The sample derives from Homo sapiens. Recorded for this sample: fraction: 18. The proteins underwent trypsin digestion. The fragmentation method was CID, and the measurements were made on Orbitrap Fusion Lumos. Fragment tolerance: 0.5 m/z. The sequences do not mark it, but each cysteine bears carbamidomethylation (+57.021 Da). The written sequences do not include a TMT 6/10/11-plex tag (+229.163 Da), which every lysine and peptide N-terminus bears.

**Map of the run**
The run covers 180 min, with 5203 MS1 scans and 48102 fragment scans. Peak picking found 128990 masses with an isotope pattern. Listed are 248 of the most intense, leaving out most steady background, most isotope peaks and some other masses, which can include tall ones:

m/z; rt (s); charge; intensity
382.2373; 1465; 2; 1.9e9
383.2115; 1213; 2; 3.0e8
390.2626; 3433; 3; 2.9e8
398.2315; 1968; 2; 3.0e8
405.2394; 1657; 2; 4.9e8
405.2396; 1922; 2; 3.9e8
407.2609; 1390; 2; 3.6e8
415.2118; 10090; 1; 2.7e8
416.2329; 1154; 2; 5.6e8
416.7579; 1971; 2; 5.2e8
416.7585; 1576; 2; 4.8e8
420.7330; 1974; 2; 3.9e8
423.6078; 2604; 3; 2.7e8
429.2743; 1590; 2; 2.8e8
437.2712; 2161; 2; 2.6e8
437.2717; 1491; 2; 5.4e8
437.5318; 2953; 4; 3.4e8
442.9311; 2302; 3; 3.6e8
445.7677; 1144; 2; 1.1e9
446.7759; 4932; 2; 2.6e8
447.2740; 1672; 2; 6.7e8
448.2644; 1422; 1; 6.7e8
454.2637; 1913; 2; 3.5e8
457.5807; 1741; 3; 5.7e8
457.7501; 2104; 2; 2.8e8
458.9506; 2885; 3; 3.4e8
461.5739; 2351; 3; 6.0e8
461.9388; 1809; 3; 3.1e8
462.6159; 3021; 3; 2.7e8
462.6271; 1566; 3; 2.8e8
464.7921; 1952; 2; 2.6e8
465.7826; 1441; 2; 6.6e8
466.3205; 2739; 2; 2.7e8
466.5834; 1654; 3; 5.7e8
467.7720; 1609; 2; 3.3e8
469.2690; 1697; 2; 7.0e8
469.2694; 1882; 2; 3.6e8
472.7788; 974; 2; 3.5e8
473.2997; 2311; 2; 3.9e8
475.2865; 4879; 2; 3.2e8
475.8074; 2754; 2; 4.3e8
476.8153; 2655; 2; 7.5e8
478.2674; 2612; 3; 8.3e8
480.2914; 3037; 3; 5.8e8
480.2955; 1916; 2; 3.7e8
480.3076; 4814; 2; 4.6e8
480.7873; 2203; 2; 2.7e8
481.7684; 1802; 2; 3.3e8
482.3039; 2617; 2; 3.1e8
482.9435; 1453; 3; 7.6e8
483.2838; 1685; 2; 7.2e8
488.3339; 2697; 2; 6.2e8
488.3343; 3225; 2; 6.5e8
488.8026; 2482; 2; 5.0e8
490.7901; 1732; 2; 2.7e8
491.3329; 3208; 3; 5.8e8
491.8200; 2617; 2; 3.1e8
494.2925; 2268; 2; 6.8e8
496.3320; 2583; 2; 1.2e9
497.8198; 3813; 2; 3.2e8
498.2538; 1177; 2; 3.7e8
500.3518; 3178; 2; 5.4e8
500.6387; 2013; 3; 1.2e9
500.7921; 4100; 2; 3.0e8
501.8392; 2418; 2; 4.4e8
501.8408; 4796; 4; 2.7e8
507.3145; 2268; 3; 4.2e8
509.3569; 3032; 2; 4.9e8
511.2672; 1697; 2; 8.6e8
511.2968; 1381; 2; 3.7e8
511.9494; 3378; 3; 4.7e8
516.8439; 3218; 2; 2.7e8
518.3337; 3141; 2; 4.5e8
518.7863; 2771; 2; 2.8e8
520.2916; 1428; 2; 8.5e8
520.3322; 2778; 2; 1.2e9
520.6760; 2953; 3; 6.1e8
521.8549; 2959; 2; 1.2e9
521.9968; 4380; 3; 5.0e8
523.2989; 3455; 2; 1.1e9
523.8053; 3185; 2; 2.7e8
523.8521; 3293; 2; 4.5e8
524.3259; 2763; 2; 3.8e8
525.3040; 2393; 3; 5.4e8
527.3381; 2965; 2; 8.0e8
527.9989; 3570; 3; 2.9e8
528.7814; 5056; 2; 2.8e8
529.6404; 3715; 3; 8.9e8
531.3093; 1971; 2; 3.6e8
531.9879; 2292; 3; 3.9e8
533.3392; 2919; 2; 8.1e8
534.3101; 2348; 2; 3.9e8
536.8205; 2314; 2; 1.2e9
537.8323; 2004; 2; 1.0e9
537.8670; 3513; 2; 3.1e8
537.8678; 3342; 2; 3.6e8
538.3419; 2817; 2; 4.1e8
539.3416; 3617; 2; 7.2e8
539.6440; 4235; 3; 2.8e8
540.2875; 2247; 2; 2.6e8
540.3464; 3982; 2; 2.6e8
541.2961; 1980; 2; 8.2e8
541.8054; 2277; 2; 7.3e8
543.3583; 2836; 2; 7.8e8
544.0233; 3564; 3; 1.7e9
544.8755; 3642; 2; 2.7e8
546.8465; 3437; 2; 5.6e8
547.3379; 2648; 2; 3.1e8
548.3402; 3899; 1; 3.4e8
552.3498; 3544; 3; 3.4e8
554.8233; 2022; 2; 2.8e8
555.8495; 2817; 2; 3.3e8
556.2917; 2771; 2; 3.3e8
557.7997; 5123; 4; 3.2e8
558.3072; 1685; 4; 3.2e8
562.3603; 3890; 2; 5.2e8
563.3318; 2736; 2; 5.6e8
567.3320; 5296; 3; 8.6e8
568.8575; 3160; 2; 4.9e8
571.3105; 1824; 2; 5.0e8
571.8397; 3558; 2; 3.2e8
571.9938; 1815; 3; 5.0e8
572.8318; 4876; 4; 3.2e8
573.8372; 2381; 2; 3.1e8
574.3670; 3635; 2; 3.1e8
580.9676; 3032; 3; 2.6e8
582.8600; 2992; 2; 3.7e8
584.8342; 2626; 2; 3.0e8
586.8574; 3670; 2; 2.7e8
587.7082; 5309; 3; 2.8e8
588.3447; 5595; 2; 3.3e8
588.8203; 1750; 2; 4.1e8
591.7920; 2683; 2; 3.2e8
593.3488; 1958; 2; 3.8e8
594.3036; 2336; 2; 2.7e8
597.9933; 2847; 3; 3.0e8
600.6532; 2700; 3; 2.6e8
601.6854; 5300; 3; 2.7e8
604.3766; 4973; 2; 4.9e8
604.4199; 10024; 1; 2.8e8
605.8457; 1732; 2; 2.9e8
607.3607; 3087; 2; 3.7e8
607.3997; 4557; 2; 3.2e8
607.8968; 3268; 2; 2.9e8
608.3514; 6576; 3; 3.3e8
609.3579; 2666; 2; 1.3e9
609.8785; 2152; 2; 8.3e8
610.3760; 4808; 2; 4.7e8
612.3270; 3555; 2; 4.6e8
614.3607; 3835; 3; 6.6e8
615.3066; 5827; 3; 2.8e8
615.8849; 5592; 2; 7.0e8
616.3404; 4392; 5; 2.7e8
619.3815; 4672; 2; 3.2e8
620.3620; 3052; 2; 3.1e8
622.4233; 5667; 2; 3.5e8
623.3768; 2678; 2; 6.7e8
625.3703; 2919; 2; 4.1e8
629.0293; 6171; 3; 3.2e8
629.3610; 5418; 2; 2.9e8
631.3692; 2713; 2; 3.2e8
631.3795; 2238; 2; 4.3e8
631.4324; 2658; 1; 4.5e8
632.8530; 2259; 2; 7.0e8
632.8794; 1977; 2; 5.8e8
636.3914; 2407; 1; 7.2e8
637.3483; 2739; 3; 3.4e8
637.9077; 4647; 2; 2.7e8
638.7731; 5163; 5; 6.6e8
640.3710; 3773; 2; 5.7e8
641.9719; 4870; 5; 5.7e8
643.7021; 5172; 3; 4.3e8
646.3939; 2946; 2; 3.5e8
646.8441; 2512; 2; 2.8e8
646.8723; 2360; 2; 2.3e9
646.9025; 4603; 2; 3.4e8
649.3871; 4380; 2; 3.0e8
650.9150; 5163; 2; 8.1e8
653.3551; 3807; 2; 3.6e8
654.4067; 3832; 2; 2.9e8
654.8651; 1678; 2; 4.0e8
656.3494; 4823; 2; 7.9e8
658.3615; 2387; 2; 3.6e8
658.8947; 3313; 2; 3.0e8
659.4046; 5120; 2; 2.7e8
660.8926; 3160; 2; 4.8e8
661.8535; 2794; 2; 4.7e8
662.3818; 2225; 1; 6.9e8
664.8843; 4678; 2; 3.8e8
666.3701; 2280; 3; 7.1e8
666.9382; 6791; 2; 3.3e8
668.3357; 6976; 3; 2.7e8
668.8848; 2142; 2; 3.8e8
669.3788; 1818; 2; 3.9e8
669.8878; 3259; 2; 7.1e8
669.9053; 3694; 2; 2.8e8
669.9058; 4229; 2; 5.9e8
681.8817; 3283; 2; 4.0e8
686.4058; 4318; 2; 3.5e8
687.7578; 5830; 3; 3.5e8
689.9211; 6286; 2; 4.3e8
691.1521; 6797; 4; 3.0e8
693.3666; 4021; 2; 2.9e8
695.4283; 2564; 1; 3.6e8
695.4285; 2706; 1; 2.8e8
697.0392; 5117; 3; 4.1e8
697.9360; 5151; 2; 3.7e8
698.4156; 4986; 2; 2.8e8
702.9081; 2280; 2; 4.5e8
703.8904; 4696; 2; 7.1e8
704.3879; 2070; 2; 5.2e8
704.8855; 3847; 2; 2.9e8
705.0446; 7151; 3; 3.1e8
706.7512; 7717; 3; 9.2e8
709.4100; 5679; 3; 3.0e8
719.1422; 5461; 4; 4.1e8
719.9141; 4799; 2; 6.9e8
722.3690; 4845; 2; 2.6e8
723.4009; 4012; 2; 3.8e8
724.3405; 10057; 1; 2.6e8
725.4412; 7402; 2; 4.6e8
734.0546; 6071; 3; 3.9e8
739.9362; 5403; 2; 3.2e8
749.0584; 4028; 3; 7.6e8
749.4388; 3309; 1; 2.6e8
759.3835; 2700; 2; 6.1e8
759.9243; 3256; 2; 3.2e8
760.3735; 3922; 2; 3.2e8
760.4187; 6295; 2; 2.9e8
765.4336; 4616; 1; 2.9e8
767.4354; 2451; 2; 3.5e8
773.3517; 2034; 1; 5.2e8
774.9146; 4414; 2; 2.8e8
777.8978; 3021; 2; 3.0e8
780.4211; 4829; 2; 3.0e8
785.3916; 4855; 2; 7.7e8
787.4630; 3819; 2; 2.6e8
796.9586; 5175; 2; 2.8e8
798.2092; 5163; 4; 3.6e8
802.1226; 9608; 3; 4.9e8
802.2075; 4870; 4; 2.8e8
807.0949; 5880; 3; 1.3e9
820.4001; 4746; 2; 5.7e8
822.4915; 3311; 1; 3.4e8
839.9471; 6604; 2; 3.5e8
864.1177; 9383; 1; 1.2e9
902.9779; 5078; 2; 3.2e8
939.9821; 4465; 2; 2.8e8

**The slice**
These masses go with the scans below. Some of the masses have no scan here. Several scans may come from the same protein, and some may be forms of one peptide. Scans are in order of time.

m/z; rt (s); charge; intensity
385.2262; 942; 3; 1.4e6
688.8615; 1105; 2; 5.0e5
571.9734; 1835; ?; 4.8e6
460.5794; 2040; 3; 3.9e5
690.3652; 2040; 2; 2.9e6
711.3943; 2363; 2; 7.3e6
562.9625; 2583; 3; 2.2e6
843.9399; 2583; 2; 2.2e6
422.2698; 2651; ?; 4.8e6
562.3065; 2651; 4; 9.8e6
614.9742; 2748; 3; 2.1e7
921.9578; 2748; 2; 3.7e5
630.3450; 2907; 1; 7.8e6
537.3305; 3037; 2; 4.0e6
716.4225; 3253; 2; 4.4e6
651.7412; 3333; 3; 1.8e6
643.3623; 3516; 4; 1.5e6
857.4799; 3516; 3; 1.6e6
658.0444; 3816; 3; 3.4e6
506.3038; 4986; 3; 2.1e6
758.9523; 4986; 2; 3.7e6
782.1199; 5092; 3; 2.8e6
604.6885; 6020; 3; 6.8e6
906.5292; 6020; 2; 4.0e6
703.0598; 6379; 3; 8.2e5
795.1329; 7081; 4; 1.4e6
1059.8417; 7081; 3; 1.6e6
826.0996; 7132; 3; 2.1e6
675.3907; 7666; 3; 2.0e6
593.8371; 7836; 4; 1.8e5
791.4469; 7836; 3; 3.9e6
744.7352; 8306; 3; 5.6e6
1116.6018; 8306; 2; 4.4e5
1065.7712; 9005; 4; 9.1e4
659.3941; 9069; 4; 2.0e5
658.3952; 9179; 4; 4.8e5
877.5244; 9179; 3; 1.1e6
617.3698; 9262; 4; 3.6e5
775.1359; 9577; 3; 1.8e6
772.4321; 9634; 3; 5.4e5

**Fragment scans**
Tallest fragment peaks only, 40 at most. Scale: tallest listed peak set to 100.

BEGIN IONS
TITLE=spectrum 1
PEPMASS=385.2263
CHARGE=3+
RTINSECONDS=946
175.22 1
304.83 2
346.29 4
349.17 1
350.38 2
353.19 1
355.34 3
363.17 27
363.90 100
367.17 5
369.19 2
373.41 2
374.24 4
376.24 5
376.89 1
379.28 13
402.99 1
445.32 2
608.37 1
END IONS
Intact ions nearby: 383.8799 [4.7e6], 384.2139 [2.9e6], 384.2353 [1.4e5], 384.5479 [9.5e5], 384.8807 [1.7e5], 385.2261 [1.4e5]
Peptide matches:
- HGLATAGAAR (0.85)
Ions assigned:
374.24	y(4)
445.32	y(5)
367.17	b(1)
304.83	b(4)++
355.34	b(5)++
346.29	b(5)-H2O++
379.28	precursor-H2O+++

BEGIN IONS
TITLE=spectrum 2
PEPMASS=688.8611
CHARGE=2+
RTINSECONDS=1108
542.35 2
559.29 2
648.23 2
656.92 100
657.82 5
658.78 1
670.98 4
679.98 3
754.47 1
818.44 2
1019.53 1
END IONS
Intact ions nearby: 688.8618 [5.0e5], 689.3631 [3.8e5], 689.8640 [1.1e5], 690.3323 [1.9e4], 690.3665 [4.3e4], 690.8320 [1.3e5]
Peptide matches:
- QALM[+15.9949]EQQQR (0.90)
Ions assigned:
679.98	precursor-H2O++

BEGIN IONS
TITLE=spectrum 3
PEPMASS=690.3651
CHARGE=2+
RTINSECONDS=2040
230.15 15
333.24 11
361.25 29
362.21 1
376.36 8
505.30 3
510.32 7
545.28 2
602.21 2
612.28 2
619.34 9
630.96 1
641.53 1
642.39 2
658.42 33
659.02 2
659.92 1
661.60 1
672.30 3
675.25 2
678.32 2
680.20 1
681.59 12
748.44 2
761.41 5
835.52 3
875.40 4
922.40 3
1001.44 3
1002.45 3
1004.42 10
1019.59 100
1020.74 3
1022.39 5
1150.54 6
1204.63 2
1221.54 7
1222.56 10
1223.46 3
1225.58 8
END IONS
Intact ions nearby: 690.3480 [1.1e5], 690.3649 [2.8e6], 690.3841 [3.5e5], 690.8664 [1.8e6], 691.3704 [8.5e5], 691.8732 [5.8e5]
Peptide matches:
- MPSSENEK (0.99)
Ions assigned:
376.36	y(1)
505.30	y(2)
619.34	y(3)
835.52	y(5)
922.40	y(6)
1019.59	y(7)
510.32	y(7)++
361.25	b(1)
545.28	b(3)
761.41	b(5)
875.40	b(6)
1004.42	b(7)
1001.44	y(7)-H2O
1002.45	y(7)-NH3
333.24	a(1)
681.59	precursor-H2O++
362.21	b(1) isotope
1020.74	y(7) isotope

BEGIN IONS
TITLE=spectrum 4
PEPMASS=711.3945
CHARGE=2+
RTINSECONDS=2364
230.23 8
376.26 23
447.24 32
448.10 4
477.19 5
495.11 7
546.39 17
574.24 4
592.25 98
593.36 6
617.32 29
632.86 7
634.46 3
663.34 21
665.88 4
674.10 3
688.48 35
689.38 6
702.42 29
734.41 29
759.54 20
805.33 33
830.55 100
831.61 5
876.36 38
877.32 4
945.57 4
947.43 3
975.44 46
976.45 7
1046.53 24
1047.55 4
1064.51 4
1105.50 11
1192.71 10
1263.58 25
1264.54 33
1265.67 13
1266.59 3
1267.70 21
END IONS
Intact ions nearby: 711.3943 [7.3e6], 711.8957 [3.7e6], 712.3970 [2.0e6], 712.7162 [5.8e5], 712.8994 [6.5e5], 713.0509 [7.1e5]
Peptide matches:
- SCDAAAAVAK (0.99)
Ions assigned:
376.26	y(1)
447.24	y(2)
546.39	y(3)
617.32	y(4)
688.48	y(5)
759.54	y(6)
830.55	y(7)
945.57	y(8)
1105.50	y(9)
477.19	b(2)
592.25	b(3)
663.34	b(4)
734.41	b(5)
805.33	b(6)
876.36	b(7)
975.44	b(8)
1046.53	b(9)
574.24	b(3)-H2O
947.43	a(8)
702.42	precursor-H2O++
448.10	y(2) isotope
593.36	b(3) isotope
689.38	y(5) isotope
831.61	y(7) isotope
877.32	b(7) isotope
976.45	b(8) isotope
1047.55	b(9) isotope

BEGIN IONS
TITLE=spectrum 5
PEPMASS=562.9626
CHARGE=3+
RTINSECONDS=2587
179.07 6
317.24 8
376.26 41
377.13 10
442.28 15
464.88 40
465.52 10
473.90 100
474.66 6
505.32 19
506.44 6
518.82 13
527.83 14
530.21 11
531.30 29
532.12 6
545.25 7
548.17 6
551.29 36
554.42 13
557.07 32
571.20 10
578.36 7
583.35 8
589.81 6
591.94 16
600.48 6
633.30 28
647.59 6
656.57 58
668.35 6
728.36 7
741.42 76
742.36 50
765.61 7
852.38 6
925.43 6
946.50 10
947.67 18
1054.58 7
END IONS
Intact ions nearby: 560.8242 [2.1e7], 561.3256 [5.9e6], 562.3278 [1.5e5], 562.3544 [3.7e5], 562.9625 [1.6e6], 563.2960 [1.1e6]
Peptide matches:
- YNAYPSEQEK (0.99)
Ions assigned:
376.26	y(1)
505.32	y(2)
633.30	y(3)
317.24	y(3)++
946.50	y(6)
473.90	y(6)++
578.36	b(3)
741.42	b(4)
925.43	b(6)
1054.58	b(7)
527.83	b(7)++
591.94	b(8)++
656.57	b(9)++
464.88	y(6)-H2O++
518.82	b(7)-H2O++
557.07	precursor-H2O+++
377.13	y(1) isotope
506.44	y(2) isotope

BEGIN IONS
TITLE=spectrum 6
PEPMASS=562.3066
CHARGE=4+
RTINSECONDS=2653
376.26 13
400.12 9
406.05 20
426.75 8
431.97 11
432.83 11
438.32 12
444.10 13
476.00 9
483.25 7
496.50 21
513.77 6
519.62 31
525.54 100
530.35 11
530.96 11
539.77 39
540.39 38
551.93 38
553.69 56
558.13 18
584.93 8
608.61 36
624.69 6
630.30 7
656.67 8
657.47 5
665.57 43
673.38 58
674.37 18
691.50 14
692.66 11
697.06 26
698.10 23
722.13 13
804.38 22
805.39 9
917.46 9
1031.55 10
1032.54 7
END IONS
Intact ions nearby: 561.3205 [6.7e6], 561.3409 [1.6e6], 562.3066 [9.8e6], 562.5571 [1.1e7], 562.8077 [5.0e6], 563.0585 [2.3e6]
Peptide matches:
- EAQDMLNHSEKEK (0.99)
Ions assigned:
376.26	y(1)
431.97	y(3)++
496.50	y(4)++
539.77	y(5)++
608.61	y(6)++
406.05	y(6)+++
665.57	y(7)++
444.10	y(7)+++
722.13	y(8)++
525.54	y(9)+++
630.30	y(12)+++
673.38	b(4)
804.38	b(5)
917.46	b(6)
1031.55	b(7)
584.93	b(8)++
530.35	a(3)
674.37	b(4) isotope
805.39	b(5) isotope
1032.54	b(7) isotope

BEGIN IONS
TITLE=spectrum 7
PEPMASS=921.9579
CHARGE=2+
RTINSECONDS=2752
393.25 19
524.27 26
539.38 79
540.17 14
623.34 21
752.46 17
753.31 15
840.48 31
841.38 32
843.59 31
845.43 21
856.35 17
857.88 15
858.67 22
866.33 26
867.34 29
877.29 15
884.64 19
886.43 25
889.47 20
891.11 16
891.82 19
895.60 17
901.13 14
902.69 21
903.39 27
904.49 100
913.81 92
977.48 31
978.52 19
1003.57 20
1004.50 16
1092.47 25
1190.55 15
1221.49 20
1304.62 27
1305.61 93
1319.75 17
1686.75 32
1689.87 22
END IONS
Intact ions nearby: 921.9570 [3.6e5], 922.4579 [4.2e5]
Peptide matches:
- YMVENHGEDYK (0.99)
Ions assigned:
539.38	y(2)
840.48	y(5)
977.48	y(6)
1319.75	y(9)
393.25	b(1)
524.27	b(2)
623.34	b(3)
752.46	b(4)
866.33	b(5)
1003.57	b(6)
1304.62	b(9)
913.81	precursor-NH3++
978.52	y(6) isotope
1004.50	b(6) isotope

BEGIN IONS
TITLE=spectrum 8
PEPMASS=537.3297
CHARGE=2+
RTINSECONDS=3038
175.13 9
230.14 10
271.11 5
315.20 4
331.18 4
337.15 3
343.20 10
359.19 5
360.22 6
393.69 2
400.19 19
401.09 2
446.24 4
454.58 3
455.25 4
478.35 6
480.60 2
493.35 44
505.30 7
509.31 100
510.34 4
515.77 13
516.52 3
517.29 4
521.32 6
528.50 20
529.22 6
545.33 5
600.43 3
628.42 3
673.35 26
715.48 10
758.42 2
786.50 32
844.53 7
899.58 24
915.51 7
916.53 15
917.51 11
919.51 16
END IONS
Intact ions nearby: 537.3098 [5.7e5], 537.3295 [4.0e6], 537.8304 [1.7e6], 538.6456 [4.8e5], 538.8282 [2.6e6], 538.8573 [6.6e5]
Peptide matches:
- ESVQILR (0.99)
Ions assigned:
175.13	y(1)
628.42	y(5)
715.48	y(6)
359.19	b(1)
446.24	b(2)
545.33	b(3)
673.35	b(4)
786.50	b(5)
899.58	b(6)
271.11	y(2)-NH3
331.18	a(1)
517.29	a(3)
528.50	precursor-H2O++

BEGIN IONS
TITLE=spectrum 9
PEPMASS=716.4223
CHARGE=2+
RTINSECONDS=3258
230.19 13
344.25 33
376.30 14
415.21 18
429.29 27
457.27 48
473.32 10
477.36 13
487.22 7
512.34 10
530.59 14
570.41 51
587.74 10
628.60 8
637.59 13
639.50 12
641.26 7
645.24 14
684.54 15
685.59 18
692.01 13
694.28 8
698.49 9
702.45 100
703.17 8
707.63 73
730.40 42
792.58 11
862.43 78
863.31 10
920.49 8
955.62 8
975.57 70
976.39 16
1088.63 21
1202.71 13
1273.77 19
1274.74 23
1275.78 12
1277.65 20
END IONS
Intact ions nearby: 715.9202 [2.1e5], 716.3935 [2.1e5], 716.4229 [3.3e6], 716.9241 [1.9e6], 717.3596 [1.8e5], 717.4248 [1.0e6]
Peptide matches:
- NIICPQTK (0.99)
Ions assigned:
376.30	y(1)
477.36	y(2)
702.45	y(4)
862.43	y(5)
975.57	y(6)
1088.63	y(7)
344.25	b(1)
457.27	b(2)
570.41	b(3)
730.40	b(4)
955.62	b(6)
429.29	a(2)
707.63	precursor-H2O++
863.31	y(5) isotope
976.39	y(6) isotope

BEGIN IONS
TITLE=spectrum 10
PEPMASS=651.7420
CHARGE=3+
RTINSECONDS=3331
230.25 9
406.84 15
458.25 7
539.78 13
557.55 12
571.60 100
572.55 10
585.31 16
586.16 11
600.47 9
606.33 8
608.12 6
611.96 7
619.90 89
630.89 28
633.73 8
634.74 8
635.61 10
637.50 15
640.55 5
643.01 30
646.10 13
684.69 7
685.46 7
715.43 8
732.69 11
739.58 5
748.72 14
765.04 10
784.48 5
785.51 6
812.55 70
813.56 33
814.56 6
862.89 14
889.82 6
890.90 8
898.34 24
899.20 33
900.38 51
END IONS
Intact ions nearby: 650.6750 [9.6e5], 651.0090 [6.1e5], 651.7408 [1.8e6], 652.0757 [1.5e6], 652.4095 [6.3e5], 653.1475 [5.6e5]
Peptide matches:
- VEQVVKPPQNK (0.99)
Ions assigned:
715.43	y(4)
812.55	y(5)
406.84	y(5)++
585.31	y(6)++
634.74	y(7)++
684.69	y(8)++
748.72	y(9)++
458.25	b(2)
685.46	b(4)
784.48	b(5)
571.60	b(6)++
619.90	b(7)++
732.69	b(9)++
600.47	y(3)-H2O
739.58	y(9)-H2O++
646.10	precursor-H2O+++
813.56	y(5) isotope

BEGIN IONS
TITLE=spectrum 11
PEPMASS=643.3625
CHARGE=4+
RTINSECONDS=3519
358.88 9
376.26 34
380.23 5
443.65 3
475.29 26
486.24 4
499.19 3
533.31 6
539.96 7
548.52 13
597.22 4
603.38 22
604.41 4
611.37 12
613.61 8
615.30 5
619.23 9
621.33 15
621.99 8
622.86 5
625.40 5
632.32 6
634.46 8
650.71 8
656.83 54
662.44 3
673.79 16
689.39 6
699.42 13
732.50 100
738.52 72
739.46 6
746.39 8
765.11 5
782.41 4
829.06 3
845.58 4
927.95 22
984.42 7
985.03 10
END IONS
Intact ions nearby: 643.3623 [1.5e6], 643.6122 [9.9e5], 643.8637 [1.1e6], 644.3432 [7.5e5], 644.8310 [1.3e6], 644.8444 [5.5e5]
Peptide matches:
- SSEEPTEKEPPGQLQVK (0.99)
Ions assigned:
376.26	y(1)
475.29	y(2)
603.38	y(3)
358.88	y(4)++
548.52	y(8)++
533.31	b(3)
662.44	b(4)
673.79	b(8)++
738.52	b(9)++
927.95	b(13)++
984.42	b(14)++
699.42	y(4)-NH3
604.41	y(3) isotope

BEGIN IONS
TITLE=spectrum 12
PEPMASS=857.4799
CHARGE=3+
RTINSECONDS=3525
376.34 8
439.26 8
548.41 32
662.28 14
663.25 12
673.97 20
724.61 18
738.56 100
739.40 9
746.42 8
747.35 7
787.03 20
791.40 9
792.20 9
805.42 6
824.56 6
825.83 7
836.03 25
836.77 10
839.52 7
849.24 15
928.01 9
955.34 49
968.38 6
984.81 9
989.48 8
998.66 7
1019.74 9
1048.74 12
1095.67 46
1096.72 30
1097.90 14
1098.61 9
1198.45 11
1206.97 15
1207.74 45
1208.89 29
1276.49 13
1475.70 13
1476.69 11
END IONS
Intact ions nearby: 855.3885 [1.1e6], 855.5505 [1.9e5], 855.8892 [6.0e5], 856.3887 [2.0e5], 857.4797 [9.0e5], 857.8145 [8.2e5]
The same neutral mass as scan 11, in a different charge state and at about the same time. Recurring here: that scan's b(4), b(8)++, b(9)++, b(13)++, b(14)++, y(1) and y(8)++.
Peptide matches:
- SSEEPTEKEPPGQLQVK (0.99)
Ions assigned:
376.34	y(1)
998.66	y(7)
1095.67	y(8)
548.41	y(8)++
791.40	y(10)++
955.34	y(13)++
1019.74	y(14)++
662.28	b(4)
989.48	b(7)
673.97	b(8)++
1475.70	b(9)
738.56	b(9)++
787.03	b(10)++
928.01	b(13)++
984.81	b(14)++
1048.74	b(15)++
1096.72	y(8) isotope
1476.69	b(9) isotope

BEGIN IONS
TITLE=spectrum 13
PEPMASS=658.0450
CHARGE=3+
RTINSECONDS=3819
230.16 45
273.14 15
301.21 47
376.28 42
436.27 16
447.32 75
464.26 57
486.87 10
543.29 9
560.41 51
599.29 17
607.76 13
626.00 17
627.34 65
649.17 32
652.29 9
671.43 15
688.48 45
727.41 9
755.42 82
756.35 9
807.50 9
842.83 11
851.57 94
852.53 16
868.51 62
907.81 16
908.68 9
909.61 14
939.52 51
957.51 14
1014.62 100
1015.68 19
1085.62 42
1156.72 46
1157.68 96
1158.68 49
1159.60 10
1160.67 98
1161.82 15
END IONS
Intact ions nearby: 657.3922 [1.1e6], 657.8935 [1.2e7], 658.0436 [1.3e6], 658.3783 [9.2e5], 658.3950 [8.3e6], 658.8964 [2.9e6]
Peptide matches:
- QKEQLEAEAQALR (0.90)
Ions assigned:
486.87	b(4)++
1085.62	b(5)
543.29	b(5)++
607.76	b(6)++
807.50	b(10)++
842.83	b(11)++
599.29	b(6)-H2O++ or b(6)-NH3++
652.29	precursor-H2O+++

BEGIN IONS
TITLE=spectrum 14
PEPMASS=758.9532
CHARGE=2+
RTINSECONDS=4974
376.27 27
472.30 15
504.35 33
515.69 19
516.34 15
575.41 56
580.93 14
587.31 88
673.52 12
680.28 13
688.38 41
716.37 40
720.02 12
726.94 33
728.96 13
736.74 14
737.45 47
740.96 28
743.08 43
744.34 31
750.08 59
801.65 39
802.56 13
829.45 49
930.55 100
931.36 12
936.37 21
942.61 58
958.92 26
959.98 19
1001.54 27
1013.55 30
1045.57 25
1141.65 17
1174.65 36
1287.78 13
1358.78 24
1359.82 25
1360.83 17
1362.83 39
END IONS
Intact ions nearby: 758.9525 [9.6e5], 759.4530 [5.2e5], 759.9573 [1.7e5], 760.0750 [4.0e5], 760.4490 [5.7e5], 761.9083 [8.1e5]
Peptide matches:
- LEDELIAQK (0.99)
Ions assigned:
376.27	y(1)
504.35	y(2)
575.41	y(3)
688.38	y(4)
801.65	y(5)
930.55	y(6)
1045.57	y(7)
1174.65	y(8)
472.30	b(2)
587.31	b(3)
716.37	b(4)
829.45	b(5)
942.61	b(6)
1013.55	b(7)
1141.65	b(8)
750.08	precursor-H2O++
802.56	y(5) isotope
931.36	y(6) isotope

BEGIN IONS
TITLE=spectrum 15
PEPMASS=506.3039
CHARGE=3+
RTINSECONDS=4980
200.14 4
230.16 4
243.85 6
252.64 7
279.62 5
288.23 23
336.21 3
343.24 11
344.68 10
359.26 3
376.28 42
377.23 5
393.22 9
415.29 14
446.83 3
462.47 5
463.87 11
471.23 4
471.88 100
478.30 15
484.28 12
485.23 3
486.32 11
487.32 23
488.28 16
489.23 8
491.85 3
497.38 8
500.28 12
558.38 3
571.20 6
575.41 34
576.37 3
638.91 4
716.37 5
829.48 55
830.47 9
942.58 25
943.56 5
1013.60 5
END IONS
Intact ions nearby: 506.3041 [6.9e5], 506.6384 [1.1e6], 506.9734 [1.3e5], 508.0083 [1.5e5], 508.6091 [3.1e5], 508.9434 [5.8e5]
The same neutral mass as scan 14, in a different charge state and at about the same time. The peaks in common include scan 14's b(4), b(5), b(6), b(7), y(1) and y(3).
Peptide matches:
- LEDELIAQK (0.99)
Ions assigned:
376.28	y(1)
252.64	y(2)++
575.41	y(3)
288.23	y(3)++
344.68	y(4)++
343.24	b(1)
716.37	b(4)
829.48	b(5)
415.29	b(5)++
942.58	b(6)
471.88	b(6)++
1013.60	b(7)
486.32	y(2)-H2O
487.32	y(2)-NH3
558.38	y(3)-NH3
500.28	precursor-H2O+++
377.23	y(1) isotope
576.37	y(3) isotope
830.47	b(5) isotope
943.56	b(6) isotope

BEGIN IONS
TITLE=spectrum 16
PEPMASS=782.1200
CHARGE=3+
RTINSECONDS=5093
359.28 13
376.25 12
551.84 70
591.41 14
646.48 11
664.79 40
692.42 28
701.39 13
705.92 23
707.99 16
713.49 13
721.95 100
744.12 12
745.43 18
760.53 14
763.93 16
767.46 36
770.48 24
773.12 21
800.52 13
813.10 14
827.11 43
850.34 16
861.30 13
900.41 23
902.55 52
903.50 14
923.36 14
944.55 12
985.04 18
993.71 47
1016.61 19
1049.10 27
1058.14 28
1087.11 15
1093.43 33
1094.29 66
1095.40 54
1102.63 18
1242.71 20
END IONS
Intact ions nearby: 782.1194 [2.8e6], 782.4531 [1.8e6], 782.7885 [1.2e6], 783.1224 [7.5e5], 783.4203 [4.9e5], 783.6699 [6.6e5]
Peptide matches:
- EWTVKPENPLTSQK (0.99)
Ions assigned:
376.25	y(1)
591.41	y(3)
692.42	y(4)
902.55	y(6)
1016.61	y(7)
1242.71	y(9)
800.52	y(10)++
850.34	y(11)++
900.41	y(12)++
993.71	y(13)++
646.48	b(3)
745.43	b(4)
1102.63	b(5)
551.84	b(5)++
664.79	b(7)++
721.95	b(8)++
770.48	b(9)++
827.11	b(10)++
359.28	b(1) or y(1)-NH3
903.50	y(6) isotope

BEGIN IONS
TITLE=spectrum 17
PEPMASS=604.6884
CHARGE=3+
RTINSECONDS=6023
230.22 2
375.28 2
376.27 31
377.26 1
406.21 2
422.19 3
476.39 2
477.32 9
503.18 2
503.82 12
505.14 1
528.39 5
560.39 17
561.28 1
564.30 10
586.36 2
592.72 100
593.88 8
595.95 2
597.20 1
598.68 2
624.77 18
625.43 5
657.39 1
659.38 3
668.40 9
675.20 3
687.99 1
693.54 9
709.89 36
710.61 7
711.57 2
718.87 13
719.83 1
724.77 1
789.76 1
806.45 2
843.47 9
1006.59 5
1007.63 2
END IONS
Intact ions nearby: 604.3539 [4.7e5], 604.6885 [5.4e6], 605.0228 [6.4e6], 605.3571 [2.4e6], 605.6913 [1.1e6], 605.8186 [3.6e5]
Peptide matches:
- ATSIAGLYLESTK (0.99)
Ions assigned:
376.27	y(1)
477.32	y(2)
564.30	y(3)
693.54	y(4)
843.47	b(7)
422.19	b(7)++
1006.59	b(8)
503.82	b(8)++
560.39	b(9)++
624.77	b(10)++
668.40	b(11)++
718.87	b(12)++
476.39	y(6)-H2O++
659.38	b(11)-H2O++
709.89	b(12)-H2O++
598.68	precursor-H2O+++
377.26	y(1) isotope
1007.63	b(8) isotope

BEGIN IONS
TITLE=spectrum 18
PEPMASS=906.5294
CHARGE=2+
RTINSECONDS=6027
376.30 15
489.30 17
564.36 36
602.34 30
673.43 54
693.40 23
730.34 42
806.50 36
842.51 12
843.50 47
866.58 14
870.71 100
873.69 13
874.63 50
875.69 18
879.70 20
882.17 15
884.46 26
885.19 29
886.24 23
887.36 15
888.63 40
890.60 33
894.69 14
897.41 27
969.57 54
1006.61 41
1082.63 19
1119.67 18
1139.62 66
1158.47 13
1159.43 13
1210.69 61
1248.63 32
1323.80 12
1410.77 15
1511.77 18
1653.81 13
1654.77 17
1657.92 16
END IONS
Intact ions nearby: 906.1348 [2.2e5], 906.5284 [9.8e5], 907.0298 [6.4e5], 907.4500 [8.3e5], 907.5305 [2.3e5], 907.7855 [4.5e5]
The same neutral mass as scan 17, in a different charge state and at about the same time. The peaks in common include that scan's b(7), b(8), y(1), y(3) and y(4).
Peptide matches:
- ATSIAGLYLESTK (0.99)
Ions assigned:
376.30	y(1)
564.36	y(3)
693.40	y(4)
806.50	y(5)
969.57	y(6)
1082.63	y(7)
1139.62	y(8)
1210.69	y(9)
1323.80	y(10)
1410.77	y(11)
1511.77	y(12)
489.30	b(3)
602.34	b(4)
673.43	b(5)
730.34	b(6)
843.50	b(7)
1006.61	b(8)
1119.67	b(9)
1248.63	b(10)
897.41	precursor-H2O++

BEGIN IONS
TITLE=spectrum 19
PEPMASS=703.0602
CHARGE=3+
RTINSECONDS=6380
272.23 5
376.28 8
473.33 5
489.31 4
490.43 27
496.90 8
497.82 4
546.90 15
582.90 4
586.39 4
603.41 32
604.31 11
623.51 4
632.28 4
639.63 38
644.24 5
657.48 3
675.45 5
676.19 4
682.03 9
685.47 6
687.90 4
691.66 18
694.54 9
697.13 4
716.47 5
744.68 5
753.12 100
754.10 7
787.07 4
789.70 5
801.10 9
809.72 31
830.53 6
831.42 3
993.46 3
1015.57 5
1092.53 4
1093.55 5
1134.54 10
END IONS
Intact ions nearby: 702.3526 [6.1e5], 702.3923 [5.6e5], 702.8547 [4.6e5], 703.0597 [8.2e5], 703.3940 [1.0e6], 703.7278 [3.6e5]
Peptide matches:
- MM[+15.9949]SVVEAVNANIINK (0.50)
- M[+15.9949]MSVVEAVNANIINK (0.45)
Ions assigned (top candidate):
376.28	y(1)
490.43	y(2)
603.41	y(3)
716.47	y(4)
830.53	y(5)
1015.57	y(7)
694.54	b(4)
993.46	b(7)
1092.53	b(8)
546.90	b(8)++
639.63	b(10)++
753.12	b(12)++
809.72	b(13)++
473.33	y(2)-NH3
586.39	y(3)-NH3
604.31	y(3) isotope
831.42	y(5) isotope

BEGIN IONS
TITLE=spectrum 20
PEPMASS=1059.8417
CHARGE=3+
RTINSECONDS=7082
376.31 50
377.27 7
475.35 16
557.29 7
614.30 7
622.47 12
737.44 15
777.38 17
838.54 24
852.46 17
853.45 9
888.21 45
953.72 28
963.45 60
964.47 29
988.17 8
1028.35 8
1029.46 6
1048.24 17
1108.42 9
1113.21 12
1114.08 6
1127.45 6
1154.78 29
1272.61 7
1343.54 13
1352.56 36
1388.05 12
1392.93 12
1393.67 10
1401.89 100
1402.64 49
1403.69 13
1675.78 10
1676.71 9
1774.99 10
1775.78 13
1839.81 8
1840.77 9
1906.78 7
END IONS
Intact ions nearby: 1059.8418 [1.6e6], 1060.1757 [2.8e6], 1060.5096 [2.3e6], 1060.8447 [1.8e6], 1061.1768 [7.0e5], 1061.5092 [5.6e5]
Peptide matches:
- GGNVGYGEPSDQADVVMSMTTDDFVK (0.99)
Ions assigned:
376.31	y(1)
475.35	y(2)
622.47	y(3)
737.44	y(4)
852.46	y(5)
1272.61	y(9)
1403.69	y(10)
1108.42	y(18)++
557.29	b(4)
614.30	b(5)
777.38	b(6)
963.45	b(8)
1675.78	b(15)
838.54	b(15)++
1774.99	b(16)
888.21	b(16)++
1113.21	b(20)++
1352.56	b(24)++
1401.89	b(25)++
988.17	b(18)-H2O++
1154.78	b(21)-H2O++
953.72	b(17)++ or y(6)
1343.54	b(24)-H2O++ or b(24)-NH3++
377.27	y(1) isotope
853.45	y(5) isotope
964.47	b(8) isotope
1676.71	b(15) isotope

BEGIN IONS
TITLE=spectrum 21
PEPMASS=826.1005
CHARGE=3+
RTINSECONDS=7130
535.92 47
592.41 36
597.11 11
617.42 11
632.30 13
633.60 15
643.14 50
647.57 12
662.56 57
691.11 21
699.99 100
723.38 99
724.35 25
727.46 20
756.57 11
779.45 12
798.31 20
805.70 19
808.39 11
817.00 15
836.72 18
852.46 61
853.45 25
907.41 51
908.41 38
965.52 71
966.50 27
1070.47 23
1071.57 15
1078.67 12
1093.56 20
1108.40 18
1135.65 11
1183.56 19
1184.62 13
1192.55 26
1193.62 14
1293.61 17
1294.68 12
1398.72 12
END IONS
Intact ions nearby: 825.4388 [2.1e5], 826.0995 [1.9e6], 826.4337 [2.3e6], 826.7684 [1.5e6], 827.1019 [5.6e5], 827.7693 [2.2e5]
Peptide matches:
- CLEFQYLTGGLIEPQVHSR (0.99)
Ions assigned:
723.38	y(6)
852.46	y(7)
965.52	y(8)
1078.67	y(9)
1135.65	y(10)
1192.55	y(11)
597.11	y(11)++
1293.61	y(12)
647.57	y(12)++
632.30	b(3)
779.45	b(4)
907.41	b(5)
1070.47	b(6)
535.92	b(6)++
1183.56	b(7)
592.41	b(7)++
1398.72	b(10)
699.99	b(10)++
756.57	b(11)++
1108.40	b(17)++
662.56	b(9)-H2O++
724.35	y(6) isotope
853.45	y(7) isotope
908.41	b(5) isotope
966.50	y(8) isotope
1071.57	b(6) isotope
1184.62	b(7) isotope
1193.62	y(11) isotope
1294.68	y(12) isotope

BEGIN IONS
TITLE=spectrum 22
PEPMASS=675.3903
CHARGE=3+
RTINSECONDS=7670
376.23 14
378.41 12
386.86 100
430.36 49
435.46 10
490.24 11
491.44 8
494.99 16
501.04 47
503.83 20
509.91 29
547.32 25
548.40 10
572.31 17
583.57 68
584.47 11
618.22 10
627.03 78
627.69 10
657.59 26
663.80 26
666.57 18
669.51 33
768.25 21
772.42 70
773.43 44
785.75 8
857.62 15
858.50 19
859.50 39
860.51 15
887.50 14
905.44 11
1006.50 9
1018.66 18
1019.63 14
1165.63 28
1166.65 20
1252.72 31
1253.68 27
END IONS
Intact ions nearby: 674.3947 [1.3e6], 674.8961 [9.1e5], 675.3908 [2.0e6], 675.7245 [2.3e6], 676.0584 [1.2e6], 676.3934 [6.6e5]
Peptide matches:
- QIIFSSLFSPQGNK (0.99)
Ions assigned:
376.23	y(1)
490.24	y(2)
547.32	y(3)
772.42	y(5)
386.86	y(5)++
859.50	y(6)
430.36	y(6)++
1006.50	y(7)
503.83	y(7)++
905.44	b(6)
1018.66	b(7)
509.91	b(7)++
1165.63	b(8)
583.57	b(8)++
1252.72	b(9)
627.03	b(9)++
494.99	y(7)-H2O++
887.50	b(6)-H2O
501.04	b(7)-H2O++
666.57	b(10)-H2O++
669.51	precursor-H2O+++
548.40	y(3) isotope
773.43	y(5) isotope
860.51	y(6) isotope
1019.63	b(7) isotope
1166.65	b(8) isotope
1253.68	b(9) isotope

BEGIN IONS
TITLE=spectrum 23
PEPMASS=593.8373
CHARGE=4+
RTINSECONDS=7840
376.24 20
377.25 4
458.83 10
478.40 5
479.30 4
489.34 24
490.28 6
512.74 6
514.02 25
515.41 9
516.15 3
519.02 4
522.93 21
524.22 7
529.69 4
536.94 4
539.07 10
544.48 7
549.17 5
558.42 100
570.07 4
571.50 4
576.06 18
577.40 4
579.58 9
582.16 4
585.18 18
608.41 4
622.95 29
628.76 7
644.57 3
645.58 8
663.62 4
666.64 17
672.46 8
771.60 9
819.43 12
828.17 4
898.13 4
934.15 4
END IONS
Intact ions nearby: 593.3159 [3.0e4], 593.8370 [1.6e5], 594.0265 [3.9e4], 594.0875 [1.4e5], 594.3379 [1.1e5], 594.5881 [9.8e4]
Peptide matches:
- IMETDPLQQGQALASALK (0.90)
Ions assigned:
376.24	y(1)
489.34	y(2)
544.48	y(9)++
608.41	y(10)++
819.43	b(5)
458.83	b(6)++
515.41	b(7)++
579.58	b(8)++
771.60	b(12)++
828.17	b(13)++
585.18	b(3)-H2O
377.25	y(1) isotope
490.28	y(2) isotope

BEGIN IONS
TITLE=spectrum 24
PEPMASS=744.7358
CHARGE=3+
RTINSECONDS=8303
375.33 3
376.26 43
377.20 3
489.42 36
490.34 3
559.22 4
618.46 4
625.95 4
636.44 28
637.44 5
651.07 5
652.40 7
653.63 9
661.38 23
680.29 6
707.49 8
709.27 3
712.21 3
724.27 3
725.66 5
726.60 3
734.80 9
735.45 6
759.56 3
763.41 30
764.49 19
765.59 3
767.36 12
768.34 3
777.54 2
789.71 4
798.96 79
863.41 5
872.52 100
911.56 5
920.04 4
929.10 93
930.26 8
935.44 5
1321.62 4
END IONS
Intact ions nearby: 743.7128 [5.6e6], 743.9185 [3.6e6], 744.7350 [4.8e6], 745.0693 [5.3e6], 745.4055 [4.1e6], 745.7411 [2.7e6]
Peptide matches:
- ASEYSPASLDAFGAFLK (0.99)
Ions assigned:
376.26	y(1)
489.42	y(2)
636.44	y(3)
707.49	y(4)
764.49	y(5)
911.56	y(6)
680.29	b(4)
767.36	b(5)
935.44	b(7)
625.95	b(10)++
1321.62	b(11)
661.38	b(11)++
734.80	b(12)++
763.41	b(13)++
798.96	b(14)++
872.52	b(15)++
929.10	b(16)++
618.46	y(3)-H2O
863.41	b(15)-H2O++
920.04	b(16)-H2O++
377.20	y(1) isotope
490.34	y(2) isotope
637.44	y(3) isotope
765.59	y(5) isotope
768.34	b(5) isotope

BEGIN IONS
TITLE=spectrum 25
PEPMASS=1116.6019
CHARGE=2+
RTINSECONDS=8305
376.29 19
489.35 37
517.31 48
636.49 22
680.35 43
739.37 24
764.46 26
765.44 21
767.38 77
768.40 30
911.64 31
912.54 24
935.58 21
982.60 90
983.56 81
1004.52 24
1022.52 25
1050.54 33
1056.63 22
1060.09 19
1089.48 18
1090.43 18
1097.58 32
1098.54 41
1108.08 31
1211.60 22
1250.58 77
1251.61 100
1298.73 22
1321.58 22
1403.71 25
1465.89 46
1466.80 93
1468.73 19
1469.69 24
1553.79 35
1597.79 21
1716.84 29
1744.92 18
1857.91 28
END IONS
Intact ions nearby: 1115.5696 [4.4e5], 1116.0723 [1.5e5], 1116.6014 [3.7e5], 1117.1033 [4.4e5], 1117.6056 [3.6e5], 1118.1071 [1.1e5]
Same neutral mass as scan 24, in a different charge state and at about the same time. The peaks in common include scan 24's b(5), b(7), b(11), y(1), y(2), y(3), y(5) and y(6).
Peptide matches:
- ASEYSPASLDAFGAFLK (0.99)
Ions assigned:
376.29	y(1)
489.35	y(2)
636.49	y(3)
764.46	y(5)
911.64	y(6)
982.60	y(7)
1097.58	y(8)
1465.89	y(12)
517.31	b(3)
680.35	b(4)
767.38	b(5)
935.58	b(7)
1022.52	b(8)
1250.58	b(10)
1321.58	b(11)
1468.73	b(12)
1004.52	b(8)-H2O
739.37	a(5)
1108.08	precursor-H2O++
768.40	b(5) isotope

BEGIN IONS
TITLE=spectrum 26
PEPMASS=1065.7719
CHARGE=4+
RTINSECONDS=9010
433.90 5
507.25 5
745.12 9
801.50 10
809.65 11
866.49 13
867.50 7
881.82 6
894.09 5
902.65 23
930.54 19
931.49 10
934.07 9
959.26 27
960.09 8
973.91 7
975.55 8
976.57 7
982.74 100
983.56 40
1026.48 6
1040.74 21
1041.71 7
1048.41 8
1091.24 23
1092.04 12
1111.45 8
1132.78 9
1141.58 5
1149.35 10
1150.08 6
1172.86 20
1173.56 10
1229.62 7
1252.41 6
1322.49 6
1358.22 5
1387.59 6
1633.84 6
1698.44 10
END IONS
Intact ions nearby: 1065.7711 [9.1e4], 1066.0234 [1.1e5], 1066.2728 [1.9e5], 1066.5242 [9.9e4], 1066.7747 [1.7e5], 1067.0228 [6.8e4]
Peptide matches:
- VLMVEEPSM[+15.9949]NLEWLYGCPPPYHTFEEPVYMK (0.90)
Ions assigned:
507.25	y(2)
866.49	y(5)
433.90	y(5)++
934.07	y(13)++
982.74	y(14)++
1091.24	y(16)++
1172.86	y(17)++
1322.49	y(19)++
881.82	y(19)+++
801.50	b(5)
930.54	b(6)
745.12	b(11)++
809.65	b(12)++
959.26	b(14)++
1040.74	b(15)++
1149.35	b(17)++
902.65	b(13)++ or a(6)
867.50	y(5) isotope
931.49	b(6) isotope

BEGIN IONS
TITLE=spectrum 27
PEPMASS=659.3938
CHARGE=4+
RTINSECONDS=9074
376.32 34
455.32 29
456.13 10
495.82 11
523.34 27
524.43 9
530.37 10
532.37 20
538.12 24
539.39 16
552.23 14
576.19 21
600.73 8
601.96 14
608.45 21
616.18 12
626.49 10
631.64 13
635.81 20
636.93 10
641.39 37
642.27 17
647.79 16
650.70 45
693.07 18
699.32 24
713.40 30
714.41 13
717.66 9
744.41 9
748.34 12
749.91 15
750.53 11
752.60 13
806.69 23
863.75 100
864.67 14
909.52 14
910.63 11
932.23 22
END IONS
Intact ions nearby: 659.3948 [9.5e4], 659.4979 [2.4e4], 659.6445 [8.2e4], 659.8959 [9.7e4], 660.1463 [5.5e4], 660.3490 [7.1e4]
Peptide matches:
- VAHILNISPPLNLNPVW[+3.9949]FK (0.90)
Ions assigned:
376.32	y(1)
523.34	y(2)
713.40	y(3)
909.52	y(5)
455.32	y(5)++
495.82	b(7)++
539.39	b(8)++
693.07	b(11)++
749.91	b(12)++
806.69	b(13)++
863.75	b(14)++
524.43	y(2) isotope
714.41	y(3) isotope

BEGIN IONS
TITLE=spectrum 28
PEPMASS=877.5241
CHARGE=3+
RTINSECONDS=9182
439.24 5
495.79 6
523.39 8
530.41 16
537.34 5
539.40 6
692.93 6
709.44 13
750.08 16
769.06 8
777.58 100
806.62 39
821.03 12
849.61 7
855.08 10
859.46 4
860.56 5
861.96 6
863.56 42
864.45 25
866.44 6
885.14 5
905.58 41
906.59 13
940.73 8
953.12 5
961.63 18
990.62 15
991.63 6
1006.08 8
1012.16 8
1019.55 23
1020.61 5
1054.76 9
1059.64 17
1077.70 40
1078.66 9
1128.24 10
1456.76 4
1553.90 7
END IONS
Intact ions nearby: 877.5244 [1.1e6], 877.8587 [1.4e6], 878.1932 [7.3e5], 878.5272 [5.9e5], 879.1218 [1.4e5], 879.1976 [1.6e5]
Relative to scan 27, this peptide measures about 4.00 Da lighter. The peaks in common include that scan's b(7)++, b(8)++, b(11)++, b(12)++, b(13)++, b(14)++ and y(2). Moved by the same mass: scan 27's y(3) to 709.44, y(5) to 905.58.
Peptide matches:
- VAHILNISPPLNLNPVWFK (0.99)
Ions assigned:
523.39	y(2)
709.44	y(3)
905.58	y(5)
1019.55	y(6)
1456.76	y(10)
1553.90	y(11)
777.58	y(11)++
821.03	y(12)++
537.34	b(3)
439.24	b(6)++
990.62	b(7)
495.79	b(7)++
1077.70	b(8)
539.40	b(8)++
692.93	b(11)++
750.08	b(12)++
806.62	b(13)++
863.56	b(14)++
961.63	b(16)++
1054.76	b(17)++
1128.24	b(18)++
859.46	b(6)-H2O
860.56	b(6)-NH3
1059.64	b(8)-H2O
530.41	b(8)-H2O++
849.61	a(6)
906.59	y(5) isotope
991.63	b(7) isotope
1020.61	y(6) isotope
1078.66	b(8) isotope

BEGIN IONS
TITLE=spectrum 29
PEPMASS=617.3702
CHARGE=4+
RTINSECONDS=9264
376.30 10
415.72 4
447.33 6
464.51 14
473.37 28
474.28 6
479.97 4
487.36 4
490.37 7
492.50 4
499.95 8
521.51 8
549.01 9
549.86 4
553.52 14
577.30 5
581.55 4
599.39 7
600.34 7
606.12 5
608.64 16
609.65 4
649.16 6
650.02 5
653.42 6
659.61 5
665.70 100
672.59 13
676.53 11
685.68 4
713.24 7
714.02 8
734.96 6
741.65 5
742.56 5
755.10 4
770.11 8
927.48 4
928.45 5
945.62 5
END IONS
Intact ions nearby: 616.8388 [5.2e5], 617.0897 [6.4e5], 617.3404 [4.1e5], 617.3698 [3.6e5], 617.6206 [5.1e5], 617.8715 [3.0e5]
Peptide matches:
- VDIIADAAYSIFQKPK (0.99)
Ions assigned:
376.30	y(1)
473.37	y(2)
553.52	y(5)++
734.96	y(8)++
741.65	b(5)
927.48	b(7)
464.51	b(7)++
499.95	b(8)++
755.10	b(12)++
665.70	b(14)+++
672.59	b(11)-H2O++
474.28	y(2) isotope

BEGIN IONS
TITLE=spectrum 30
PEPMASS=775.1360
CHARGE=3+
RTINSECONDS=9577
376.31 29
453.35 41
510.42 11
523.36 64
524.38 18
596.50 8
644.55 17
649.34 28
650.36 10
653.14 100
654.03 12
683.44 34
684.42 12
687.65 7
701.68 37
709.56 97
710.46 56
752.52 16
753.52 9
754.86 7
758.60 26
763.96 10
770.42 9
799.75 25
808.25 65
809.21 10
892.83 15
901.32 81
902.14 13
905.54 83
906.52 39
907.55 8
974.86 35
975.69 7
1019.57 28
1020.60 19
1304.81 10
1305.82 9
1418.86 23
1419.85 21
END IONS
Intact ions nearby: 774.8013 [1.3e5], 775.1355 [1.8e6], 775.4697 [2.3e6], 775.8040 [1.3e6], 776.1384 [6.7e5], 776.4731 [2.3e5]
Against scan 28, the neutral mass is about 307.16 Da lighter. The peaks in common include scan 28's y(2), y(3), y(5) and y(6). Shifted by that mass, divided by the ion's charge: scan 28's b(7) to 683.44 (b(4) here), b(8) to 770.42 (b(5) here), b(12)++ to 596.50 (b(9)++ here), b(13)++ to 653.14 (b(10)++ here), b(16)++ to 808.25 (b(13)++ here).
Peptide matches:
- ILNISPPLNLNPVWFK (0.99)
Ions assigned:
376.31	y(1)
523.36	y(2)
709.56	y(3)
905.54	y(5)
453.35	y(5)++
1019.57	y(6)
510.42	y(6)++
683.44	b(4)
770.42	b(5)
596.50	b(9)++
1304.81	b(10)
653.14	b(10)++
1418.86	b(11)
758.60	b(12)++
808.25	b(13)++
901.32	b(14)++
974.86	b(15)++
752.52	b(5)-H2O
524.38	y(2) isotope
684.42	b(4) isotope
710.46	y(3) isotope
906.52	y(5) isotope
1020.60	y(6) isotope
1305.82	b(10) isotope
1419.85	b(11) isotope

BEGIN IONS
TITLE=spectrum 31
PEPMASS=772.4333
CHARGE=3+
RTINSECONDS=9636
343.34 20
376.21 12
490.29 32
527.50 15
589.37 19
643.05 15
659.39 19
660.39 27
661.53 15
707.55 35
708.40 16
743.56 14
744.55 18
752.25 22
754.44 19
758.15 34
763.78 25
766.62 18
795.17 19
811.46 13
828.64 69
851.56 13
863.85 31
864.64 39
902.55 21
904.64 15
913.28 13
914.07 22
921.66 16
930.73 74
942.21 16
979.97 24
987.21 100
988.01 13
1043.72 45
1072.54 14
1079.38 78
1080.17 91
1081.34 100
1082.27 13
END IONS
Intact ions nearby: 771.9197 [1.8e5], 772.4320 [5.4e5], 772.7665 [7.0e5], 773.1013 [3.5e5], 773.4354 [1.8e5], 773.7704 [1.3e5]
Peptide matches:
- LLGTIYTAAEEIEAVGGK and a sodium ion in place of a proton (+21.982 Da), position not fixed by the fragments (0.90)
Ions assigned:
376.21	y(1)
490.29	y(3)
589.37	y(4)
660.39	y(5)
902.55	y(7)
527.50	y(8)++
795.17	y(13)++
851.56	y(14)++
930.73	y(16)++
987.21	y(17)++
343.34	b(1)
707.55	b(11)++
763.78	b(12)++
828.64	b(13)++
863.85	b(14)++
942.21	b(16)++
904.64	b(15)-H2O++
766.62	precursor-H2O+++
661.53	y(5) isotope

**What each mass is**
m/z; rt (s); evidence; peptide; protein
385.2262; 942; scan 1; HGLATAGAAR; ARAP3
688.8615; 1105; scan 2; QALM[+15.9949]EQQQR; ITSN2
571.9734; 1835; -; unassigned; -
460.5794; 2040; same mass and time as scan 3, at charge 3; MPSSENEK; ITSN2
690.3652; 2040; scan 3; MPSSENEK; ITSN2
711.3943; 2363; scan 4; SCDAAAAVAK; CACUL1
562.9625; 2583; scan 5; YNAYPSEQEK; TGIF1 (or a close relative)
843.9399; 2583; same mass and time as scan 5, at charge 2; YNAYPSEQEK; TGIF1 (or a close relative)
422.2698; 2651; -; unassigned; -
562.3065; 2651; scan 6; EAQDMLNHSEKEK; ROCK1
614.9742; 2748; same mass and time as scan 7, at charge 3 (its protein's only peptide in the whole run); YMVENHGEDYK; NOP16 (rests on one peptide)
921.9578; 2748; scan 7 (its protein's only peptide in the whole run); YMVENHGEDYK; NOP16 (rests on one peptide)
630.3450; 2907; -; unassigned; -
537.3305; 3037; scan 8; ESVQILR; TGIF1
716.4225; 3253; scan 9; NIICPQTK; DST
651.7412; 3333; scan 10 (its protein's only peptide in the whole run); VEQVVKPPQNK; AREG (rests on one peptide)
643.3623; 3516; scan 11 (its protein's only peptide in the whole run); SSEEPTEKEPPGQLQVK; CIZ1 (rests on one peptide)
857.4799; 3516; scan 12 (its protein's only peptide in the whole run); SSEEPTEKEPPGQLQVK; CIZ1 (rests on one peptide)
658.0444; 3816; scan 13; QKEQLEAEAQALR; PBXIP1
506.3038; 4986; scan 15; LEDELIAQK; DST
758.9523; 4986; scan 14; LEDELIAQK; DST
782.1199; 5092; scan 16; EWTVKPENPLTSQK; ARAP3
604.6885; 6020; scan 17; ATSIAGLYLESTK; DST
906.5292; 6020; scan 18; ATSIAGLYLESTK; DST
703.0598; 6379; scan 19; MM[+15.9949]SVVEAVNANIINK (site uncertain); DST
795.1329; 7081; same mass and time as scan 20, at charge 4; GGNVGYGEPSDQADVVMSMTTDDFVK; HSDL2
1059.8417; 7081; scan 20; GGNVGYGEPSDQADVVMSMTTDDFVK; HSDL2
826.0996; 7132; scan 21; CLEFQYLTGGLIEPQVHSR; DST
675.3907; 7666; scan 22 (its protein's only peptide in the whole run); QIIFSSLFSPQGNK; INTS15 (rests on one peptide)
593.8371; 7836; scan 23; IMETDPLQQGQALASALK; GNL3L
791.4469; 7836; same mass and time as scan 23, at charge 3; IMETDPLQQGQALASALK; GNL3L
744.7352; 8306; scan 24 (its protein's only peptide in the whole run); ASEYSPASLDAFGAFLK; ZKSCAN1 (rests on one peptide)
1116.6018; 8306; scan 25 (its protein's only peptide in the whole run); ASEYSPASLDAFGAFLK; ZKSCAN1 (rests on one peptide)
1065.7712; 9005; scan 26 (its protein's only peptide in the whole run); VLMVEEPSM[+15.9949]NLEWLYGCPPPYHTFEEPVYMK; MT-CO1 (rests on one peptide)
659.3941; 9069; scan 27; VAHILNISPPLNLNPVW[+3.9949]FK; HSDL2
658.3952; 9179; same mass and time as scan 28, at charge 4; VAHILNISPPLNLNPVWFK; HSDL2
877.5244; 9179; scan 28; VAHILNISPPLNLNPVWFK; HSDL2
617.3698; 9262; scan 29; VDIIADAAYSIFQKPK; HSDL2
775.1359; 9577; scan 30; ILNISPPLNLNPVWFK; HSDL2
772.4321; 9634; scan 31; LLGTIYTAAEEIEAVGGK plus a sodium ion in place of a proton (+21.982 Da), site not determined; HSDL2

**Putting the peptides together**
- Scans 1 and 16: 2 peptides of Arf-GAP with Rho-GAP domain, ANK repeat and PH domain-containing protein 3 (ARAP3, Q8WWN8). These scans cover residues 28-37 and 1430-1443 of its 1544 residues.
- Scans 2 and 3: 2 peptides of Intersectin-2 (ITSN2, Q9NZM3). These scans cover residues 383-391 and 816-823 of its 1697 residues.
- Scans 5 and 8: 2 peptides of Homeobox protein TGIF1 (TGIF1, Q15583). These scans cover residues 174-180 and 188-197 of its 401 residues. 1 of the peptides could also come from a close relative.
- Scans 9, 14, 15, 17, 18, 19 and 21: 5 peptides of Isoform 3 of Dystonin (DST, Q03001-3). These scans cover residues 1831-1839, 2136-2148, 2535-2549, 2555-2573 and 2602-2609 of its 2649 residues.
- Scans 20, 27, 28, 29, 30 and 31: 5 peptides of Hydroxysteroid dehydrogenase-like protein 2 (HSDL2, Q6YN16). These scans cover residues 50-67, 145-163, 221-236 and 353-378 of its 418 residues.